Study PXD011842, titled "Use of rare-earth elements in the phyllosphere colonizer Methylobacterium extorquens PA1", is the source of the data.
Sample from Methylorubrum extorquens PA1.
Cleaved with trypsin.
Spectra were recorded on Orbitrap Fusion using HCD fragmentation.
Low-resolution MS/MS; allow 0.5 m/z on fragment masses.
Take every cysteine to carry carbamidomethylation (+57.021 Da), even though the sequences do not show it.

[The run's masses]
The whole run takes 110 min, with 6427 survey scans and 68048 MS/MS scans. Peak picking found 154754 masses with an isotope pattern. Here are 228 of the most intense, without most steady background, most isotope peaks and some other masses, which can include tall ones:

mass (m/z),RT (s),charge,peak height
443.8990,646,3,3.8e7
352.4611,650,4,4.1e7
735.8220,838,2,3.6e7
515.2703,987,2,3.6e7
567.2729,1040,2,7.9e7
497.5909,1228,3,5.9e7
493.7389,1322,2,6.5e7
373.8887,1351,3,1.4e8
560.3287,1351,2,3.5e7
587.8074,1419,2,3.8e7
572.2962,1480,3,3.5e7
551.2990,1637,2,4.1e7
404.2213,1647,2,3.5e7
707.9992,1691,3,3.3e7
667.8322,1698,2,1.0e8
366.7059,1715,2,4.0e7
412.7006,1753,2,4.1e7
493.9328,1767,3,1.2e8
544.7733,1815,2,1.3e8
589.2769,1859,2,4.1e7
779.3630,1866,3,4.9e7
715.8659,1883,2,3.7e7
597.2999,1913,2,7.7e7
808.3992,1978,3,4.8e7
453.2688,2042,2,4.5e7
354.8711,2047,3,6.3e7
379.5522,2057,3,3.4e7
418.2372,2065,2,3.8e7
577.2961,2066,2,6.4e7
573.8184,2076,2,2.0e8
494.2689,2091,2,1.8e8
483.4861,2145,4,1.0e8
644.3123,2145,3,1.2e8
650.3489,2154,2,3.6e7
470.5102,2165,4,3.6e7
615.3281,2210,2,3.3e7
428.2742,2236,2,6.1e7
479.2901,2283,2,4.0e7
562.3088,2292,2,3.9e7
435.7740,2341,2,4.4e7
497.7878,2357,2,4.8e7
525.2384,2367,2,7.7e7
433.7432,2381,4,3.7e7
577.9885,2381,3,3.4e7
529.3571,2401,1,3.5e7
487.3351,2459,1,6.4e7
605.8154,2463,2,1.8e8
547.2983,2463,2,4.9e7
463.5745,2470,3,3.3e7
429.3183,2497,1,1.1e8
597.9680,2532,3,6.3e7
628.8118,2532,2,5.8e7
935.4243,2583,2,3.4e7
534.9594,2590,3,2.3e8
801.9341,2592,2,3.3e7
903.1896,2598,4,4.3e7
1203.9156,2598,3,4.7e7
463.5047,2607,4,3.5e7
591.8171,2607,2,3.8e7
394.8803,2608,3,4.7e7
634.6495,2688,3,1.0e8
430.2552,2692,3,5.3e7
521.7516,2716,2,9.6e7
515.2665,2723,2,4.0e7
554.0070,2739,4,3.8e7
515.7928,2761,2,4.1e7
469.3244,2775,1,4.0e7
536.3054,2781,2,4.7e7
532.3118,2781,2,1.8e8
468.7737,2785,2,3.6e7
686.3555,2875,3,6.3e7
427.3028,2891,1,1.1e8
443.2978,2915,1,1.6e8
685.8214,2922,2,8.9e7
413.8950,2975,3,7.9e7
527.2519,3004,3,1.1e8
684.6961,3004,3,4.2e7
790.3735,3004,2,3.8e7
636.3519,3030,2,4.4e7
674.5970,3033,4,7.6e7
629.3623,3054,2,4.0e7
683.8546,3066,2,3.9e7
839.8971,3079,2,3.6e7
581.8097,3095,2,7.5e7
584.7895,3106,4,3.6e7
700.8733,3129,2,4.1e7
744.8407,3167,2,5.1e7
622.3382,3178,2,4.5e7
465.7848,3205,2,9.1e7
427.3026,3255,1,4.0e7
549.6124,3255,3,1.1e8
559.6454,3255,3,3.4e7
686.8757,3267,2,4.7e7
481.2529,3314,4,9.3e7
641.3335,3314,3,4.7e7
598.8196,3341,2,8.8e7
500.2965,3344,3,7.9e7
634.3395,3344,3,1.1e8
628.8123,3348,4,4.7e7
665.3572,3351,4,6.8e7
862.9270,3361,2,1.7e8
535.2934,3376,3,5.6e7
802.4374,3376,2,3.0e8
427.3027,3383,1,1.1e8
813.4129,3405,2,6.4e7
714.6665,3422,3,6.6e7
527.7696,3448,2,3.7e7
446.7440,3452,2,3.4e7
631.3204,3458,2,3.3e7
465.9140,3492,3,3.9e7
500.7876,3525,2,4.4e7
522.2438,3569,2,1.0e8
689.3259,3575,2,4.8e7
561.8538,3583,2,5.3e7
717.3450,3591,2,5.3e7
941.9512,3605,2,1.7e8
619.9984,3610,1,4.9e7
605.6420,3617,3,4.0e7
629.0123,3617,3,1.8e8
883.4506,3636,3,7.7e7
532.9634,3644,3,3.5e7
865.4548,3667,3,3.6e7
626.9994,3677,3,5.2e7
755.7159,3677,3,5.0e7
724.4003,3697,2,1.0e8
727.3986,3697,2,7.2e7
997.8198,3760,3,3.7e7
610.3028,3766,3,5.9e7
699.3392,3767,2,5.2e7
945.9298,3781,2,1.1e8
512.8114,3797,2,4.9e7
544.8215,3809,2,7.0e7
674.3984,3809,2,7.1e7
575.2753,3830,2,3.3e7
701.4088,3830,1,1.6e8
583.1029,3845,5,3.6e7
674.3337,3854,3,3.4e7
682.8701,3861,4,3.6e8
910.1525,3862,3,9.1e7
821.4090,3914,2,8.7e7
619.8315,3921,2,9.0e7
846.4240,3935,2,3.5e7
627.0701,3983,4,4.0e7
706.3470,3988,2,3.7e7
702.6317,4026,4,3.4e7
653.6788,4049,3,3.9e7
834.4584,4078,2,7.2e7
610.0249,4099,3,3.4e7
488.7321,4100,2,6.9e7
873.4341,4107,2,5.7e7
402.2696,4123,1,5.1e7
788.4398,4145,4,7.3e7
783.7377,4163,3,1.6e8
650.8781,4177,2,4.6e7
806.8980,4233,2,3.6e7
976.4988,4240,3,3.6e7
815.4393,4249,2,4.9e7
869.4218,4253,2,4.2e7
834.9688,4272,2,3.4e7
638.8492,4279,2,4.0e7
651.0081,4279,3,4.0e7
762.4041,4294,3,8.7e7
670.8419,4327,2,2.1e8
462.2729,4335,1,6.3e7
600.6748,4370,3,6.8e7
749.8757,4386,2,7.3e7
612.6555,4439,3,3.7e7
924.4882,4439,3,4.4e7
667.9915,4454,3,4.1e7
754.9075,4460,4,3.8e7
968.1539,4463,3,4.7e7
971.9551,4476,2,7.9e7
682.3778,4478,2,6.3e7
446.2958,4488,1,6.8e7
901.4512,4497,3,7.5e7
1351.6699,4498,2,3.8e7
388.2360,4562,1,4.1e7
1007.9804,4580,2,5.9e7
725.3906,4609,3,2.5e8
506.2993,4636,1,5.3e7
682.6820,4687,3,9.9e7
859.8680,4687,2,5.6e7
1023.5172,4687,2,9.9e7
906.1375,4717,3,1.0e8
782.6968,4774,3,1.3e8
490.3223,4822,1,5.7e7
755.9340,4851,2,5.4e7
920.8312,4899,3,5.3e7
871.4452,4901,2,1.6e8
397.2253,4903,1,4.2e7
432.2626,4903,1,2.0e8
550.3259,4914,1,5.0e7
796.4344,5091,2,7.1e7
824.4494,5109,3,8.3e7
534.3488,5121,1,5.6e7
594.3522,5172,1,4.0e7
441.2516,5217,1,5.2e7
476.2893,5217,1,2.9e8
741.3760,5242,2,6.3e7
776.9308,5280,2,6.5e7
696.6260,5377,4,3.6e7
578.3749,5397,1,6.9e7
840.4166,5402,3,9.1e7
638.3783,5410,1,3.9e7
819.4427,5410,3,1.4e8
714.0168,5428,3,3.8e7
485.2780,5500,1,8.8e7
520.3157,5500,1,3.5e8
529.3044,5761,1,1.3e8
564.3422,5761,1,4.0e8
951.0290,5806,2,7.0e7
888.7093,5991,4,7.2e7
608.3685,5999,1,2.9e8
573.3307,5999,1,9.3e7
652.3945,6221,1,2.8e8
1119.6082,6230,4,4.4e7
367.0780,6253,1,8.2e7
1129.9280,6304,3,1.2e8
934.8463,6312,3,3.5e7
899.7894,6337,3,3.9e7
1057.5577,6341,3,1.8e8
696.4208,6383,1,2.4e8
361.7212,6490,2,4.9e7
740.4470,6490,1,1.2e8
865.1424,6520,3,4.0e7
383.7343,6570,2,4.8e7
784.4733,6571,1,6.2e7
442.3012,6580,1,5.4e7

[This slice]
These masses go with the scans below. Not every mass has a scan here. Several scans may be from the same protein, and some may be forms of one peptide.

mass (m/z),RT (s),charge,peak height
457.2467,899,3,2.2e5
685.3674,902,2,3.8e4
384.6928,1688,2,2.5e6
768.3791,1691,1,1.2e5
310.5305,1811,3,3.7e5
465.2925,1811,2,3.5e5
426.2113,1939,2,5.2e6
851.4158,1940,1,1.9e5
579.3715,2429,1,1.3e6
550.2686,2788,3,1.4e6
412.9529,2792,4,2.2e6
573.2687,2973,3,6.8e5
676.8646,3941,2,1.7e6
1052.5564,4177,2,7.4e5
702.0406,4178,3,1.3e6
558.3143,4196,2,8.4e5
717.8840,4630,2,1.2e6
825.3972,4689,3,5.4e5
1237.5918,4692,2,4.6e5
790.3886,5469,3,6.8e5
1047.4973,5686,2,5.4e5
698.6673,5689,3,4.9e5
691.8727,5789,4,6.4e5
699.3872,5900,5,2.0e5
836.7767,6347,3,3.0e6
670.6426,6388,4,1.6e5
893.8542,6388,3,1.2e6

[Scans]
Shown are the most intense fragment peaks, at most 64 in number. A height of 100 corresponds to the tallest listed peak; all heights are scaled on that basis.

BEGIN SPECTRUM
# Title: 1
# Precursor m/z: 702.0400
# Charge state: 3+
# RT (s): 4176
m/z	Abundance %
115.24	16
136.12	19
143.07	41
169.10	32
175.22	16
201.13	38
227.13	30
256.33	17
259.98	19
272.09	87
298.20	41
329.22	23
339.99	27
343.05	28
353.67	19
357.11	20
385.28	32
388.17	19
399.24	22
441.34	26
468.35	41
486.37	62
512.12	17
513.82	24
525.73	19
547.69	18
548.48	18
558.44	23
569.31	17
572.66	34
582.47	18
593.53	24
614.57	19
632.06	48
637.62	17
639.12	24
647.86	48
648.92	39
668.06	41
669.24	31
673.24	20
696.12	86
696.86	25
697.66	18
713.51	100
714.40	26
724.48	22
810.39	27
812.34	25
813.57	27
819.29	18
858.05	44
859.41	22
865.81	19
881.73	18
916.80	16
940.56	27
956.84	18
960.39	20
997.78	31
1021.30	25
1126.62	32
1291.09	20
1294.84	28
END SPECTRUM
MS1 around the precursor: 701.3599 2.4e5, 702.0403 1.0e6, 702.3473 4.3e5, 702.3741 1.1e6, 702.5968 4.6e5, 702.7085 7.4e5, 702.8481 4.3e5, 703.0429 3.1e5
Explained peaks: 175.22 y1 +R, 385.28 y3 +LP, 486.37 y4 +T, 713.51 y6 +NL, 812.34 y7 +V, 940.56 y8 +Q, 997.78 y9 +G, 1126.62 y10 +E, 1294.84 y12 +PA, 647.86 y12++, 881.73 y16++, 143.07 b2 +AA, 343.05 b4 +EA, 569.31 b6 +PE, 810.39 b8 +LQ, 960.39 b10-H2O, 272.09 y2 or b3, 916.80 b18++ or y17++, 714.40 y6 iso1
Suggested sequence: AAEAPELQPAEGQVNLTLPR
Estimated confidence: confident

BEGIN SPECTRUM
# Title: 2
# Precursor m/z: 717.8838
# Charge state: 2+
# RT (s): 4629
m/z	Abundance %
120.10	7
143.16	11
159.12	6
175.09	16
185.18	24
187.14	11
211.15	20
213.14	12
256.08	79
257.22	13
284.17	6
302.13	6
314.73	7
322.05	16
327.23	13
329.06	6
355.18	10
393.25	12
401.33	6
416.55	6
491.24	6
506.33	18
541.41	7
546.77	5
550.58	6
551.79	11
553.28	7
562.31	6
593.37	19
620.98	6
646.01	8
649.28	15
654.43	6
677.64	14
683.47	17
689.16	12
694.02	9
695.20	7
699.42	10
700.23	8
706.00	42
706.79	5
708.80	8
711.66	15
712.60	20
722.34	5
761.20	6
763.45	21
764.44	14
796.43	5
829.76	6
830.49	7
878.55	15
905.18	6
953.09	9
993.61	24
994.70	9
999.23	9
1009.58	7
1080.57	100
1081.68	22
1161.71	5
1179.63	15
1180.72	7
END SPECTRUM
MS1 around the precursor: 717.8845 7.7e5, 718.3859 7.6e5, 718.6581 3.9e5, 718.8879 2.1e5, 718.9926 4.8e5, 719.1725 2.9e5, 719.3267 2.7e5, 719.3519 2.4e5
Explained peaks: 175.09 y1 +R, 393.25 y3 +AF, 506.33 y4 +L, 593.37 y5 +S, 763.45 y7 +GL, 878.55 y8 +D, 993.61 y9 +D, 1080.57 y10 +S, 1179.63 y11 +V, 143.16 b2 +AA, 256.08 b3 +L, 355.18 b4 +V, 1161.71 y11-H2O, 654.43 b7-H2O, 327.23 a4, 708.80 parent-H2O++, 120.10 imm F, 994.70 y9 iso1, 1081.68 y10 iso1, 1180.72 y11 iso1
Suggested sequence: AALVSDDGLSLAFR
Estimated confidence: confident

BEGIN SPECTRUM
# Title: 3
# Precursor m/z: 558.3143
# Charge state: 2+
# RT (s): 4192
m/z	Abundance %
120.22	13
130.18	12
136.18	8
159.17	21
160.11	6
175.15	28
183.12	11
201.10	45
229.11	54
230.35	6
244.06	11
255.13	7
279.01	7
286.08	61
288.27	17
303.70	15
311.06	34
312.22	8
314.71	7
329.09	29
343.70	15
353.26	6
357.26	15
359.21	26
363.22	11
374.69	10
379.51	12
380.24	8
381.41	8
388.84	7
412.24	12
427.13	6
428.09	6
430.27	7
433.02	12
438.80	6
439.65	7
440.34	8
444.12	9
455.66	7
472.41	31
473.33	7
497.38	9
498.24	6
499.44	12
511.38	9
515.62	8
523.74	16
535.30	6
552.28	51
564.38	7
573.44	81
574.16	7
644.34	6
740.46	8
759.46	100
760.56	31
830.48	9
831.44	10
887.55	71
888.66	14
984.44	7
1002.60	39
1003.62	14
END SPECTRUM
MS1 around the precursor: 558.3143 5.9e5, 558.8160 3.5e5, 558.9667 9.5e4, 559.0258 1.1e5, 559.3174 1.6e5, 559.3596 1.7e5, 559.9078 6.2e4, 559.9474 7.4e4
Explained peaks: 175.15 y1 +R, 288.27 y2 +I, 359.21 y3 +A, 472.41 y4 +L, 573.44 y5 +T, 759.46 y6 +W, 380.24 y6++, 830.48 y7 +A, 887.55 y8 +G, 1002.60 y9 +D, 229.11 b2 +ID, 286.08 b3 +G, 357.26 b4 +A, 644.34 b6 +WT, 201.10 a2, 159.17 imm W, 473.33 y4 iso1, 760.56 y6 iso1, 888.66 y8 iso1, 1003.62 y9 iso1
Suggested sequence: IDGAWTLAIR
Estimated confidence: confident

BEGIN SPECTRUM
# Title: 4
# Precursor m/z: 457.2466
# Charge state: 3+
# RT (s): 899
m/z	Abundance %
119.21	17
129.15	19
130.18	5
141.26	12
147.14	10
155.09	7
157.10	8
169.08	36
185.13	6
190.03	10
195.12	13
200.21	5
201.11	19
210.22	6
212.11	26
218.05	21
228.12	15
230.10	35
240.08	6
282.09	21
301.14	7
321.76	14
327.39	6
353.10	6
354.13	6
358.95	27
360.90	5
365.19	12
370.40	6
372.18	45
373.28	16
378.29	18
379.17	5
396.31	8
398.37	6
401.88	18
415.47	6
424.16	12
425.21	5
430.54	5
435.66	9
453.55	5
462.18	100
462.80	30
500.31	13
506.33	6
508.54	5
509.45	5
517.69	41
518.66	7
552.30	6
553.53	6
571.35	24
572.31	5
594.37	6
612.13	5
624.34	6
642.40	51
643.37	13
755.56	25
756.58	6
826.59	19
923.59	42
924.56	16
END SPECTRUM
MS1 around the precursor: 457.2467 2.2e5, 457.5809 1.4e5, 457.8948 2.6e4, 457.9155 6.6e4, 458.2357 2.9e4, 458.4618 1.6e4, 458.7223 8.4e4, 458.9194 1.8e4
Explained peaks: 147.14 y1 +K, 372.18 y4 +PGA, 500.31 y5 +K, 571.35 y6 +A, 642.40 y7 +A, 321.76 y7++, 755.56 y8 +I, 378.29 y8++, 826.59 y9 +A, 923.59 y10 +P, 462.18 y10++, 435.66 b9++, 129.15 y1-H2O, 201.11 y2-NH3, 301.14 b3-H2O, 190.03 a2, 218.05 b2 or y2, 373.28 y4 iso1, 572.31 y6 iso1, 643.37 y7 iso1, 756.58 y8 iso1, 924.56 y10 iso1
Suggested sequence: GCTQPAIAAKPGAK
Estimated confidence: confident

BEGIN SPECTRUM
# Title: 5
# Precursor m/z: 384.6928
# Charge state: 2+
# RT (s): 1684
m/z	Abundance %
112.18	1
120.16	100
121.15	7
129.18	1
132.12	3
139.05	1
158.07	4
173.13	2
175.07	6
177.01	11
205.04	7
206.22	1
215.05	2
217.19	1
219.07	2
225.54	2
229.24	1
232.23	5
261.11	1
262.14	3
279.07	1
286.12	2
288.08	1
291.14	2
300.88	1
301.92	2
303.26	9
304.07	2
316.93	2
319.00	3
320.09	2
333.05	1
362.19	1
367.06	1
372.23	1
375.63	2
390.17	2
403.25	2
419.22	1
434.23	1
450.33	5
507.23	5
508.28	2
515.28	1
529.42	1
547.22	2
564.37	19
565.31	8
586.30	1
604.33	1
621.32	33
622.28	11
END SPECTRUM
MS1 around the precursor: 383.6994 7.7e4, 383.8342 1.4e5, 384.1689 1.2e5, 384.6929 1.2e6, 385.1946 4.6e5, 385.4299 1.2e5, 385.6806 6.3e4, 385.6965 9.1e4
Explained peaks: 175.07 y1 +R, 232.23 y2 +G, 303.26 y3 +A, 450.33 y4 +F, 507.23 y5 +G, 564.37 y6 +G, 621.32 y7 +G, 205.04 b2 +FG, 262.14 b3 +G, 319.00 b4 +G, 158.07 y1-NH3, 286.12 y3-NH3, 177.01 a2, 508.28 y5 iso1, 565.31 y6 iso1, 622.28 y7 iso1
Suggested sequence: FGGGFAGR
Estimated confidence: confident

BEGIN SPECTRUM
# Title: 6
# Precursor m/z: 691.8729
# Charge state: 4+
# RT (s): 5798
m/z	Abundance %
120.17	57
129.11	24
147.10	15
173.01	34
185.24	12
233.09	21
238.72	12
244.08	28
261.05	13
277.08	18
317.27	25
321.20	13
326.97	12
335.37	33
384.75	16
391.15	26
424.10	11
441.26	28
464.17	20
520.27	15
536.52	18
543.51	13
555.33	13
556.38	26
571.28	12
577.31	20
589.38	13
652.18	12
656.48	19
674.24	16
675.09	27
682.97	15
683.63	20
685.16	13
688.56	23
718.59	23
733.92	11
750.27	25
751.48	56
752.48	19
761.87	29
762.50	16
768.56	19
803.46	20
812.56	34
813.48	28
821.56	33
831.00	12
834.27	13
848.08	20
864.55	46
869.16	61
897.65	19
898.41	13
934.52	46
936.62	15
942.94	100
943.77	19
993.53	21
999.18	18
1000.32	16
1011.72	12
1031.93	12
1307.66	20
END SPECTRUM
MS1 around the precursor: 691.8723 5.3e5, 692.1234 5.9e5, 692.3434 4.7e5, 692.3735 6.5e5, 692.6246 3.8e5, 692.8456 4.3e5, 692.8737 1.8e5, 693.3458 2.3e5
Explained peaks: 147.10 y1 +K, 317.27 y3 +GL, 464.17 y4 +F, 577.31 y5 +L, 821.56 y7 +DE, 934.52 y8 +I, 1307.66 y11 +DEE, 718.59 y12++ +K, 761.87 y13++ +S, 812.56 y14++ +T, 869.16 y15++ +L, 942.94 y16++ +F, 999.18 y17++ +I, 173.01 b3++ +QKS, 335.37 b6++ +DLP, 768.56 b7 +V, 384.75 b7++, 571.28 b10++ +IFL, 555.33 b5-NH3, 751.48 b7-NH3, 864.55 b8-NH3, 656.48 b12-H2O++, 129.11 b2++ or y1-H2O, 441.26 b4-H2O or b8++, 803.46 y7-H2O or y14-H2O++, 120.17 imm F, 752.48 b7-NH3 iso1
Suggested sequence: QKSDLPVIFLTSKDEEIDELFGLK
Estimated confidence: confident

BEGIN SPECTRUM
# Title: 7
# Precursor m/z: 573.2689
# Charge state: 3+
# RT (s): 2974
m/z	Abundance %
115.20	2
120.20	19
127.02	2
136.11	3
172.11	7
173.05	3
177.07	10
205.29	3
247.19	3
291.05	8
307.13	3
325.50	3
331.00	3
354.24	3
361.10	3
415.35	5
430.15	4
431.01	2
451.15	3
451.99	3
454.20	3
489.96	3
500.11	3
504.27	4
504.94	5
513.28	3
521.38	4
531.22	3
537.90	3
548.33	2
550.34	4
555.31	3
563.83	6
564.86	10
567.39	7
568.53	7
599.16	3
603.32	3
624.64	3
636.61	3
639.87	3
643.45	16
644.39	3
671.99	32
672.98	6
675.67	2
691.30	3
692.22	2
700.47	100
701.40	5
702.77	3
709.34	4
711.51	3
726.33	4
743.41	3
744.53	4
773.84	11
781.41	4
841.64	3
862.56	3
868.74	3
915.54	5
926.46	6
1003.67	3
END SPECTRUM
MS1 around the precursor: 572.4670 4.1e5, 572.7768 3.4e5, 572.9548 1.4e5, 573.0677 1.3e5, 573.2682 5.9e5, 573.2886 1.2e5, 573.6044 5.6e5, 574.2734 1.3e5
Explained peaks: 550.34 y6, 643.45 y14++, 671.99 y15++ +G, 700.47 y16++ +G, 773.84 y17++ +F, 172.11 b3 +GGG, 120.20 imm F
Suggested sequence: GGGFGGGGFRGGGFGGGGFR
Estimated confidence: confident

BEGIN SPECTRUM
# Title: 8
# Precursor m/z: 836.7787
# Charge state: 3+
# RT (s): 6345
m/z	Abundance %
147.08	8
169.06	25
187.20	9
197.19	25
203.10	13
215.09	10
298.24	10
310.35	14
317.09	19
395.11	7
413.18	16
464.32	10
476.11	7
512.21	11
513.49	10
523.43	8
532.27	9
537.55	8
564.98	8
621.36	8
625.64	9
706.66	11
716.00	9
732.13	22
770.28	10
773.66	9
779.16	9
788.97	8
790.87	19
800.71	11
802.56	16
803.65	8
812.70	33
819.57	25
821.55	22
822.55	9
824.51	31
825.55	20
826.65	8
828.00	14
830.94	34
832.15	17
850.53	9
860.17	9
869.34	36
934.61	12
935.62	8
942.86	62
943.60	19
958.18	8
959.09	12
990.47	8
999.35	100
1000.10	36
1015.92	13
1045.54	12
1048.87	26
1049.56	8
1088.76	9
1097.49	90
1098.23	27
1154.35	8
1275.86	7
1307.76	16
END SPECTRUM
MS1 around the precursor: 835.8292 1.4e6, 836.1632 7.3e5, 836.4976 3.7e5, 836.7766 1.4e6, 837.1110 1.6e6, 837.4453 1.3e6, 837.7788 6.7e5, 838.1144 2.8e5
Relative to scan 6, this peptide measures about 256.15 Da lighter. Shared peaks include scan 6's y4, y7, y8, y11, y14++, y15++, y16++ and y17++. Shifted by that mass: scan 6's b7 to 512.21 (b5 here).
Explained peaks: 147.08 y1 +K, 317.09 y3 +GL, 464.32 y4 +F, 706.66 y6 +EL, 821.55 y7 +D, 934.61 y8 +I, 532.27 y9++ +E, 1307.76 y11 +DE, 812.70 y14++ +TSK, 869.34 y15++ +L, 942.86 y16++ +F, 999.35 y17++ +I, 1048.87 y18++ +V, 1097.49 y19++ +P, 732.13 y19+++, 203.10 b2 +SD, 413.18 b4 +LP, 512.21 b5 +V, 537.55 b10++, 860.17 y15-H2O++, 298.24 b3-H2O, 395.11 b4-H2O, 779.16 b14-H2O++, 1045.54 y9-H2O or a10, 830.94 parent-H2O+++, 822.55 y7 iso1, 935.62 y8 iso1
Suggested sequence: SDLPVIFLTSKDEEIDELFGLK
Estimated confidence: confident

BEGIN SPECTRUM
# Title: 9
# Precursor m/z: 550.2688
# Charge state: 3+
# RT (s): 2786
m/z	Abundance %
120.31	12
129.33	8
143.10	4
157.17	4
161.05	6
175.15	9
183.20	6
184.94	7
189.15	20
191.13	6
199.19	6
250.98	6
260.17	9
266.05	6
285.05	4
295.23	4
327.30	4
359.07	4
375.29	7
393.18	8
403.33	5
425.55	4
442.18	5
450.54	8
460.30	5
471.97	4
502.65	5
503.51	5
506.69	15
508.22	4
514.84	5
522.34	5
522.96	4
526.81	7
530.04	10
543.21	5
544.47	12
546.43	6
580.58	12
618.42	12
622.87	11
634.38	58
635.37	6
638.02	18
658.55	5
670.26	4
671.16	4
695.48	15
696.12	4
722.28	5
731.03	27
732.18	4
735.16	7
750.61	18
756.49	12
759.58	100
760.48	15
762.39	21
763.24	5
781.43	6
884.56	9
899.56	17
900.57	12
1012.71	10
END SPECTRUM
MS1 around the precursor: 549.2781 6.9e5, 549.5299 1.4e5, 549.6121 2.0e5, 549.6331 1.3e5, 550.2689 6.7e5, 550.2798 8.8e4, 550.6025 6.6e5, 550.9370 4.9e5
Explained peaks: 175.15 y1 +R, 634.38 y5, 762.39 y6 +K, 899.56 y7 +H, 450.54 y7++, 1012.71 y8 +I, 580.58 y9++ +F, 638.02 y10++ +D, 695.48 y11++ +D, 731.03 y12++ +A, 759.58 y13++ +G, 189.15 b2 +MG, 260.17 b3 +A, 375.29 b4 +D, 508.22 b9++, 157.17 y1-H2O, 750.61 y13-H2O++, 161.05 a2, 506.69 y13+++ or y8++, 544.47 parent-H2O+++, 635.37 y5 iso1, 763.24 y6 iso1, 900.57 y7 iso1
Suggested sequence: MGADDFIHKPFSQR
Estimated confidence: confident

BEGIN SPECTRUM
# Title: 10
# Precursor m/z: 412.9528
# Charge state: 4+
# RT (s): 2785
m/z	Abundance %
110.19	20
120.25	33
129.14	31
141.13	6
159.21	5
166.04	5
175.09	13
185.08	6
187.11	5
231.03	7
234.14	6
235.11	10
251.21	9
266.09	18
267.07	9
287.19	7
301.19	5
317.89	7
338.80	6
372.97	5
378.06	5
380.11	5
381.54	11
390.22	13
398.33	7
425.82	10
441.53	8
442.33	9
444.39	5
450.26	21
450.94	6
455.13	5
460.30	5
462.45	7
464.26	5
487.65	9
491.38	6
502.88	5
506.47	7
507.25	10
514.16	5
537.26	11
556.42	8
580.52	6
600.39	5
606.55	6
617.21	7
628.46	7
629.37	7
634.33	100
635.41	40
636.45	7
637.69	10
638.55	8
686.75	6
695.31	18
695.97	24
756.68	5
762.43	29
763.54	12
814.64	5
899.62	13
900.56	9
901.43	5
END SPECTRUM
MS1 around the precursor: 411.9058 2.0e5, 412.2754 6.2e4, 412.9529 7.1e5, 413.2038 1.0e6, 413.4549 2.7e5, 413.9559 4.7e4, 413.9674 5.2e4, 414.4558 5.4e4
The same neutral mass as scan 9, at another charge and at about the same time. The peaks in common include that scan's y1, y5, y6, y7, y7++, y9++, y10++ and y11++.
Explained peaks: 175.09 y1 +R, 390.22 y3 +SQ, 537.26 y4 +F, 634.33 y5 +P, 762.43 y6 +K, 899.62 y7 +H, 450.26 y7++, 580.52 y9++ +FI, 637.69 y10++ +D, 425.82 y10+++, 695.31 y11++ +D, 487.65 y12+++ +A, 444.39 b8++, 110.19 imm H, 120.25 imm F, 635.41 y5 iso1, 763.54 y6 iso1, 900.56 y7 iso1
Suggested sequence: MGADDFIHKPFSQR
Estimated confidence: confident

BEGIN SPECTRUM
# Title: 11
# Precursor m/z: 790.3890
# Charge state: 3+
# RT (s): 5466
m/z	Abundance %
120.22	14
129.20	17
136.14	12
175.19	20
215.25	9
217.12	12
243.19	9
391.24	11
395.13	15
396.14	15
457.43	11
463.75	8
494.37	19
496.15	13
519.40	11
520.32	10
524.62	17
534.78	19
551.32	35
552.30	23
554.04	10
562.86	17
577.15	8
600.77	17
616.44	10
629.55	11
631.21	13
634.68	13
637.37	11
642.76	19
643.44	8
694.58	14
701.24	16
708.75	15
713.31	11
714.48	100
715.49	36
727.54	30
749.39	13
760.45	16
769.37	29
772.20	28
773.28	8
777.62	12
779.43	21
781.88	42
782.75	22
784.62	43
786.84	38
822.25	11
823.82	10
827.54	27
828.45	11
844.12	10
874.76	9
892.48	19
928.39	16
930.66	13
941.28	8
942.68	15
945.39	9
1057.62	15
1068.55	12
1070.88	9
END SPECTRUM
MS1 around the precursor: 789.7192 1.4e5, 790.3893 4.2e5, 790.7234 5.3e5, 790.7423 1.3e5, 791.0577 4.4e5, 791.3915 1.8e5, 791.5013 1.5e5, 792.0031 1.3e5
Explained peaks: 175.19 y1 +R, 494.37 y4 +VGY, 551.32 y5 +G, 714.48 y6 +Y, 827.54 y7 +L, 1057.62 y9 +ET, 1068.55 b9, 772.20 b13++, 784.62 parent-H2O+++, 136.14 imm Y, 715.49 y6 iso1
Suggested sequence: FKVTDQSFDMIETLYGVGYR
Estimated confidence: confident

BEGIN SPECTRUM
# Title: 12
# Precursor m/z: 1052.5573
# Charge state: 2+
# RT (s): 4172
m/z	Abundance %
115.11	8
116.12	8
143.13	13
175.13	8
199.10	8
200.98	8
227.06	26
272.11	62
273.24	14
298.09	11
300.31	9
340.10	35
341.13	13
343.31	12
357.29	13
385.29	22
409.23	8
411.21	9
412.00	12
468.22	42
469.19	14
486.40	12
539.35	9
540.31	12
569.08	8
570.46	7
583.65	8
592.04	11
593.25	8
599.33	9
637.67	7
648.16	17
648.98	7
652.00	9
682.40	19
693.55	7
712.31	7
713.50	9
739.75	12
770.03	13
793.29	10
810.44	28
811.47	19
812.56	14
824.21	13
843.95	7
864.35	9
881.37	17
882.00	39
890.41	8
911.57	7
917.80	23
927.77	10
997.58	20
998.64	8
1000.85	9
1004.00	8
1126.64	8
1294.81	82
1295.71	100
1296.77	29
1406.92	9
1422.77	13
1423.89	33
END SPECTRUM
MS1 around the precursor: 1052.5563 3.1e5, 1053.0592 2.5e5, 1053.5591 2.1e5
The same neutral mass as scan 1, in a different charge state and at about the same time. The peaks in common include scan 1's y3, y4, y6, y7, y9, y10, y12 and y12++.
Explained peaks: 175.13 y1 +R, 385.29 y3 +LP, 486.40 y4 +T, 713.50 y6 +NL, 812.56 y7 +V, 997.58 y9 +GQ, 1126.64 y10 +E, 1294.81 y12 +PA, 648.16 y12++, 1422.77 y13 +Q, 143.13 b2 +AA, 343.31 b4 +EA, 682.40 b7 +PEL, 810.44 b8 +Q, 468.22 y4-H2O, 890.41 b9-NH3, 115.11 a2, 272.11 b3 or y2, 599.33 y5 or y11++, 469.19 y4-H2O iso1, 811.47 b8 iso1, 998.64 y9 iso1
Suggested sequence: AAEAPELQPAEGQVNLTLPR
Estimated confidence: confident

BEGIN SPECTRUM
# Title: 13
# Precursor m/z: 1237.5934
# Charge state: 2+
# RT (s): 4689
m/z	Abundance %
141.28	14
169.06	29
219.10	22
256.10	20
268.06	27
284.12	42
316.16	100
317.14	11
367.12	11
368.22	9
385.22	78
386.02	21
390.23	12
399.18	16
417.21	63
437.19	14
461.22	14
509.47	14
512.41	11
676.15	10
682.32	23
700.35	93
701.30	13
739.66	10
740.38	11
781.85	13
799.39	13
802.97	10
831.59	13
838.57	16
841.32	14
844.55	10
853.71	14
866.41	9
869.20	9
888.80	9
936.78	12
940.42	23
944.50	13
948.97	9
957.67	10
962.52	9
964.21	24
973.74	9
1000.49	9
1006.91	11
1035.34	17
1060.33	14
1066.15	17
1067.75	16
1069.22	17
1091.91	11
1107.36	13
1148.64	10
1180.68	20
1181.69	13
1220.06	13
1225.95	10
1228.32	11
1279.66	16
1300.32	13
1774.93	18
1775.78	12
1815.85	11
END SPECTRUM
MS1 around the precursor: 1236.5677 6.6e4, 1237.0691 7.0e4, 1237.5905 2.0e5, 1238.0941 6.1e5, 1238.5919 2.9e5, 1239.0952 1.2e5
Explained peaks: 219.10 y2 +AE, 316.16 y3 +P, 417.21 y4 +T, 700.35 y6 +PW, 799.39 y7 +V, 962.52 y8 +Y, 1815.85 y17, 844.55 b8, 1000.49 b9 +R, 838.57 b16++, 1774.93 b17 +V, 399.18 y4-H2O, 682.32 y6-H2O, 944.50 y8-H2O, 256.10 b3-NH3, 701.30 y6 iso1, 1775.78 b17 iso1
Suggested sequence: GSQLSWGQRPAATGDYVPWTPAE
Estimated confidence: confident

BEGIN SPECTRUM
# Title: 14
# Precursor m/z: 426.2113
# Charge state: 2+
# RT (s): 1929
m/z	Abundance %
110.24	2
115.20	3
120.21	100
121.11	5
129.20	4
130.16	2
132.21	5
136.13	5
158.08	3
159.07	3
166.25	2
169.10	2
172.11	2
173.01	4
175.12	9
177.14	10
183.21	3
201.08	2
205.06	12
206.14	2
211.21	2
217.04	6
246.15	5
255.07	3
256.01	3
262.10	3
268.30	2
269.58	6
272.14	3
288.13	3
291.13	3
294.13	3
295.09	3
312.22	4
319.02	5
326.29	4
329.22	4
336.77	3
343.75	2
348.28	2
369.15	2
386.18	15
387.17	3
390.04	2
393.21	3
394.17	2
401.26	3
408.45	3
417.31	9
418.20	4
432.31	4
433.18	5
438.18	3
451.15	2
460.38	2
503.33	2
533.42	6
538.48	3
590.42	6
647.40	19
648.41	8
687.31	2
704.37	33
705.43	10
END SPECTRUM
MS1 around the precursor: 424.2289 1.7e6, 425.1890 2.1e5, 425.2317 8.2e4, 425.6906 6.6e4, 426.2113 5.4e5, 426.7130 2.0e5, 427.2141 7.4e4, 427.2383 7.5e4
Explained peaks: 175.12 y1 +R, 272.14 y2 +P, 329.22 y3 +G, 386.18 y4 +G, 533.42 y5 +F, 590.42 y6 +G, 647.40 y7 +G, 704.37 y8 +G, 205.06 b2 +FG, 262.10 b3 +G, 319.02 b4 +G, 158.08 y1-NH3, 312.22 y3-NH3, 687.31 y8-NH3, 177.14 a2, 417.31 parent-H2O++, 387.17 y4 iso1, 648.41 y7 iso1, 705.43 y8 iso1
Suggested sequence: FGGGFGGPR
Estimated confidence: confident

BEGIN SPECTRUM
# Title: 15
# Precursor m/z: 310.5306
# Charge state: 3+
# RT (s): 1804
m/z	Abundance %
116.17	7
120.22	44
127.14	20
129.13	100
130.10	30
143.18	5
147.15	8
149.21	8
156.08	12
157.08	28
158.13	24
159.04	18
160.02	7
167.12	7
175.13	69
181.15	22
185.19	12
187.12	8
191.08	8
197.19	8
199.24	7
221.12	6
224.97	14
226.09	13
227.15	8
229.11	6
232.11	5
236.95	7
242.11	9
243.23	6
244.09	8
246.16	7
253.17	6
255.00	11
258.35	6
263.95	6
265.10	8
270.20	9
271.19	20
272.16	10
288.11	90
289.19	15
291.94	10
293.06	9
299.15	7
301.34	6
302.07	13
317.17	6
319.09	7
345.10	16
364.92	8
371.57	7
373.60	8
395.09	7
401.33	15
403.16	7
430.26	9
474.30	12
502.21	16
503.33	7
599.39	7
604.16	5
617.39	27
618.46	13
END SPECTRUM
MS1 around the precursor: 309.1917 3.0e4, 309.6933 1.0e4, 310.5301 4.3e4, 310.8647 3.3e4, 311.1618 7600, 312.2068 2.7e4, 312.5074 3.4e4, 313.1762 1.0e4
Explained peaks: 175.13 y1 +R, 288.11 y2 +L, 401.33 y3 +L, 617.39 y5 +DT, 430.26 y7++ +LK, 185.19 b2 +AL, 265.10 b5++ +KDT, 270.20 y2-H2O, 271.19 y2-NH3, 599.39 y5-H2O, 167.12 b2-H2O, 618.46 y5 iso1
Suggested sequence: ALKDTLLR
Estimated confidence: confident

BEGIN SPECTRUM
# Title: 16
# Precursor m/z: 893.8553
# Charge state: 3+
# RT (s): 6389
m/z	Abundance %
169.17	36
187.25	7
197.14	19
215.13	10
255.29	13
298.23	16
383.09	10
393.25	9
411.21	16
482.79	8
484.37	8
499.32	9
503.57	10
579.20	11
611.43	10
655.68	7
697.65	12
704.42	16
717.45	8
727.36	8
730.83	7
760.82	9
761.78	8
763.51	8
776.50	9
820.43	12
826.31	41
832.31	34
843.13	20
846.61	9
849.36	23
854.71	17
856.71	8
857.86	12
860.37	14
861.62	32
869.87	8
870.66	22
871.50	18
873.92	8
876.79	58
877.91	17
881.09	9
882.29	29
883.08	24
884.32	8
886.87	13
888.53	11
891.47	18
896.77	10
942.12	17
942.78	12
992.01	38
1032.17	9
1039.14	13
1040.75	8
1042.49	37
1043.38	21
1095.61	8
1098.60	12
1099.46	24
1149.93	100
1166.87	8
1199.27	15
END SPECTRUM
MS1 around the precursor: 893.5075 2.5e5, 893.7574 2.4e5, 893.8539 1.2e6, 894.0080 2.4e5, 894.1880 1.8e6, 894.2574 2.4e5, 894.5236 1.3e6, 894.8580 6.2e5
Explained peaks: 499.32 y5, 854.71 y8 +AQR, 1166.87 y11 +QAL, 891.47 y16++, 942.12 y17++ +T, 992.01 y18++ +V, 1042.49 y19++ +T, 1098.60 y20++ +L, 832.31 y23+++ +PVT, 187.25 b2 +GE, 383.09 b4 +PV, 169.17 b2-H2O
Suggested sequence: GEPVTLTVTEFLILQALAQRPGVVK
Estimated confidence: confident

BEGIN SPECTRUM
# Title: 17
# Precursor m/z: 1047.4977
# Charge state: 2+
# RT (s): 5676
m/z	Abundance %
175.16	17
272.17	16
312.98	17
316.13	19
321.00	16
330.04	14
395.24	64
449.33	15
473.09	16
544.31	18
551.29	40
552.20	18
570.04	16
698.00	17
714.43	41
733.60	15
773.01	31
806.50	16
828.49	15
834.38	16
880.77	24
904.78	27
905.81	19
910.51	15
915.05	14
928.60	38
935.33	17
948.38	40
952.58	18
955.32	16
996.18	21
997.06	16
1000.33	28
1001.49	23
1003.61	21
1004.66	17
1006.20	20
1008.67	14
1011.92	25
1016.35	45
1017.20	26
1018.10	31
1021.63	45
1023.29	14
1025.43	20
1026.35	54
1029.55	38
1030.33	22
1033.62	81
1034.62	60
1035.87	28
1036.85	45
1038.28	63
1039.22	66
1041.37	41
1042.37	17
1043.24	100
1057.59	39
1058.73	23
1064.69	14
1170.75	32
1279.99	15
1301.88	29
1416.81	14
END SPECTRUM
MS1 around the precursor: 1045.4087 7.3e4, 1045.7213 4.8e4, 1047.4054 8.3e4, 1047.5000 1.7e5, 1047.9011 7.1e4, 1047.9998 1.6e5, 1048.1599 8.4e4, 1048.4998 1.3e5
Compared with scan 11, this peptide measures about 275.16 Da lighter. Recurring here: scan 11's y1, y5, y6 and y9.
Explained peaks: 175.16 y1 +R, 395.24 y3 +GY, 551.29 y5 +GV, 714.43 y6 +Y, 928.60 y8 +TL, 1057.59 y9 +E, 1170.75 y10 +I, 1301.88 y11 +M, 1416.81 y12 +D, 316.13 b3 +VTD, 910.51 y8-H2O, 1038.28 parent-H2O++, 552.20 y5 iso1, 1058.73 y9 iso1
Suggested sequence: VTDQSFDMIETLYGVGYR
Estimated confidence: confident

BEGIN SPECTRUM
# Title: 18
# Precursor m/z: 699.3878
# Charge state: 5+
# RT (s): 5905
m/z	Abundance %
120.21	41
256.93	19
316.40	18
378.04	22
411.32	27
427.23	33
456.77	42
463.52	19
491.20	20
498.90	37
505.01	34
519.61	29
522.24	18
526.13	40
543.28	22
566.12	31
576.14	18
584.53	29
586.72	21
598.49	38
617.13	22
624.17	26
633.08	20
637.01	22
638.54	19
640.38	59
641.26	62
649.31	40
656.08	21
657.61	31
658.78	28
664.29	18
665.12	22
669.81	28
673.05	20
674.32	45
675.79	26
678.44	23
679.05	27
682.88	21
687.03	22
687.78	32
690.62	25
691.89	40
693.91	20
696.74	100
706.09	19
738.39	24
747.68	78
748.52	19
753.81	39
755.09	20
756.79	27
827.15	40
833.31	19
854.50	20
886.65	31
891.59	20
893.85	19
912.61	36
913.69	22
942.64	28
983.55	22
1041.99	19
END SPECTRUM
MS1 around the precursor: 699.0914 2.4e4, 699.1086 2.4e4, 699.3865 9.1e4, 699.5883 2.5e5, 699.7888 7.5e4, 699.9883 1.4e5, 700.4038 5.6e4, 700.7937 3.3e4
Explained peaks: 854.50 y8, 827.15 y15++, 891.59 y16++ +E, 649.31 b11++, 706.09 b12++ +L, 1041.99 y19++ or b18-H2O++, 120.21 imm F
Suggested sequence: HTCTWKGEPVTLTVTEFLILQALAQRPGVVK
Estimated confidence: probable

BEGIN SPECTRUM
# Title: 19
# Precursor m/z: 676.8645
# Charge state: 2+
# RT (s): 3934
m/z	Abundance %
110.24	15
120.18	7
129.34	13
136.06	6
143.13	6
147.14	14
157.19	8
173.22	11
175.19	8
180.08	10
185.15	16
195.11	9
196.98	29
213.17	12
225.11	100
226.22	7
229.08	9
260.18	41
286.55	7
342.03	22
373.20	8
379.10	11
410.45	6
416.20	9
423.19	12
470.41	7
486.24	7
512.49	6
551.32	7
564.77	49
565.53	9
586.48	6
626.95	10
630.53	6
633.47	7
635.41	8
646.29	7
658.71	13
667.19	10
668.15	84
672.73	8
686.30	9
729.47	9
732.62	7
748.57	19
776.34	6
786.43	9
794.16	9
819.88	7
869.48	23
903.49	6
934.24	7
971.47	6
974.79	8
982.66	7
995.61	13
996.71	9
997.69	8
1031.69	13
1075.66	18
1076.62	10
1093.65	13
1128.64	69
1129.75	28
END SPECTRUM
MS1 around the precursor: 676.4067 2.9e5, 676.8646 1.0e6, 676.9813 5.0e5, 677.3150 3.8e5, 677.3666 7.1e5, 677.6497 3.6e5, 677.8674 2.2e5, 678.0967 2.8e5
Explained peaks: 147.14 y1 +K, 260.18 y2 +I, 635.41 y5 +IFD, 410.45 y7++ +LA, 1031.69 y9 +PD, 1128.64 y10 +P, 564.77 y10++, 225.11 b2 +HS, 416.20 b8++, 1093.65 b10 +FD, 196.98 a2, 668.15 parent-H2O++, 120.18 imm F, 1129.75 y10 iso1
Suggested sequence: HSPPDLAIFDIK
Estimated confidence: confident

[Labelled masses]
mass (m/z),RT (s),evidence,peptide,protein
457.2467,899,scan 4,GCTQPAIAAKPGAK,Organic solvent tolerance protein OstA (A0AAX3WAX1)
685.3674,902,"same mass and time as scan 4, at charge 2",GCTQPAIAAKPGAK,Organic solvent tolerance protein OstA (A0AAX3WAX1)
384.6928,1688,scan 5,FGGGFAGR,Sulfur globule protein (A0A2N9ASA0)
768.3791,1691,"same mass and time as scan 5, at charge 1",FGGGFAGR,Sulfur globule protein (A0A2N9ASA0)
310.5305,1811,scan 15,ALKDTLLR,NADH:ubiquinone oxidoreductase 17.2 kD subunit (A0A2N9AWF8)
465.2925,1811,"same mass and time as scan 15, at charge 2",ALKDTLLR,NADH:ubiquinone oxidoreductase 17.2 kD subunit (A0A2N9AWF8)
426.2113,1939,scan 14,FGGGFGGPR,Sulfur globule protein (A0A2N9ASA0)
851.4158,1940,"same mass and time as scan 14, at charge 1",FGGGFGGPR,Sulfur globule protein (A0A2N9ASA0)
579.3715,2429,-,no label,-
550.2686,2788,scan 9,MGADDFIHKPFSQR,chvI
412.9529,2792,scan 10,MGADDFIHKPFSQR,chvI
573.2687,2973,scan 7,GGGFGGGGFRGGGFGGGGFR,Sulfur globule protein (A0A2N9ASA0)
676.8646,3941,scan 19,HSPPDLAIFDIK,chvI
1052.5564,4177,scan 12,AAEAPELQPAEGQVNLTLPR,Uncharacterized protein (A0AAX3WPP1)
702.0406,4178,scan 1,AAEAPELQPAEGQVNLTLPR,Uncharacterized protein (A0AAX3WPP1)
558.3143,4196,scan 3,IDGAWTLAIR,Uncharacterized protein (A0AAX3WPP1)
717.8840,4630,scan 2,AALVSDDGLSLAFR,Uncharacterized protein (A0AAX3WPP1)
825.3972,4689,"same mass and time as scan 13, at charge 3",GSQLSWGQRPAATGDYVPWTPAE,NADH:ubiquinone oxidoreductase 17.2 kD subunit (A0A2N9AWF8)
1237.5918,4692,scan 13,GSQLSWGQRPAATGDYVPWTPAE,NADH:ubiquinone oxidoreductase 17.2 kD subunit (A0A2N9AWF8)
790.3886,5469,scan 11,FKVTDQSFDMIETLYGVGYR,chvI
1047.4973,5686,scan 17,VTDQSFDMIETLYGVGYR,chvI
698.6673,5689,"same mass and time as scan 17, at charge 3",VTDQSFDMIETLYGVGYR,chvI
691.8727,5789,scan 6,QKSDLPVIFLTSKDEEIDELFGLK,chvI
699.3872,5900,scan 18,HTCTWKGEPVTLTVTEFLILQALAQRPGVVK,chvI
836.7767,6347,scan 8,SDLPVIFLTSKDEEIDELFGLK,chvI
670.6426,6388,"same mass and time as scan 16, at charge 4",GEPVTLTVTEFLILQALAQRPGVVK,chvI
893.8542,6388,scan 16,GEPVTLTVTEFLILQALAQRPGVVK,chvI

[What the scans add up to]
- Scans 1, 2, 3 and 12: 3 peptides of Uncharacterized protein (KEC54_13355, A0AAX3WPP1, Methylorubrum extorquens). These scans cover residues 18-31 and 53-82 of its 112 residues.
- Scans 5, 7 and 14: 3 peptides of Sulfur globule protein (TK0001_3629, A0A2N9ASA0, Methylorubrum extorquens). These scans cover residues 35-54 and 72-88 of its 188 residues.
- Scans 6, 8, 9, 10, 11, 16, 17, 18 and 19: 8 peptides of Transcriptional regulatory protein ChvI (chvI, A0A1S1P5R7, Methylorubrum extorquens). These scans cover residues 43-54, 69-106, 152-182 and 214-233 of its 237 residues.
- Scans 13 and 15: 2 peptides of NADH:ubiquinone oxidoreductase 17.2 kD subunit (TK0001_5069, A0A2N9AWF8, Methylorubrum extorquens). These scans cover residues 34-41 and 148-170 of its 170 residues.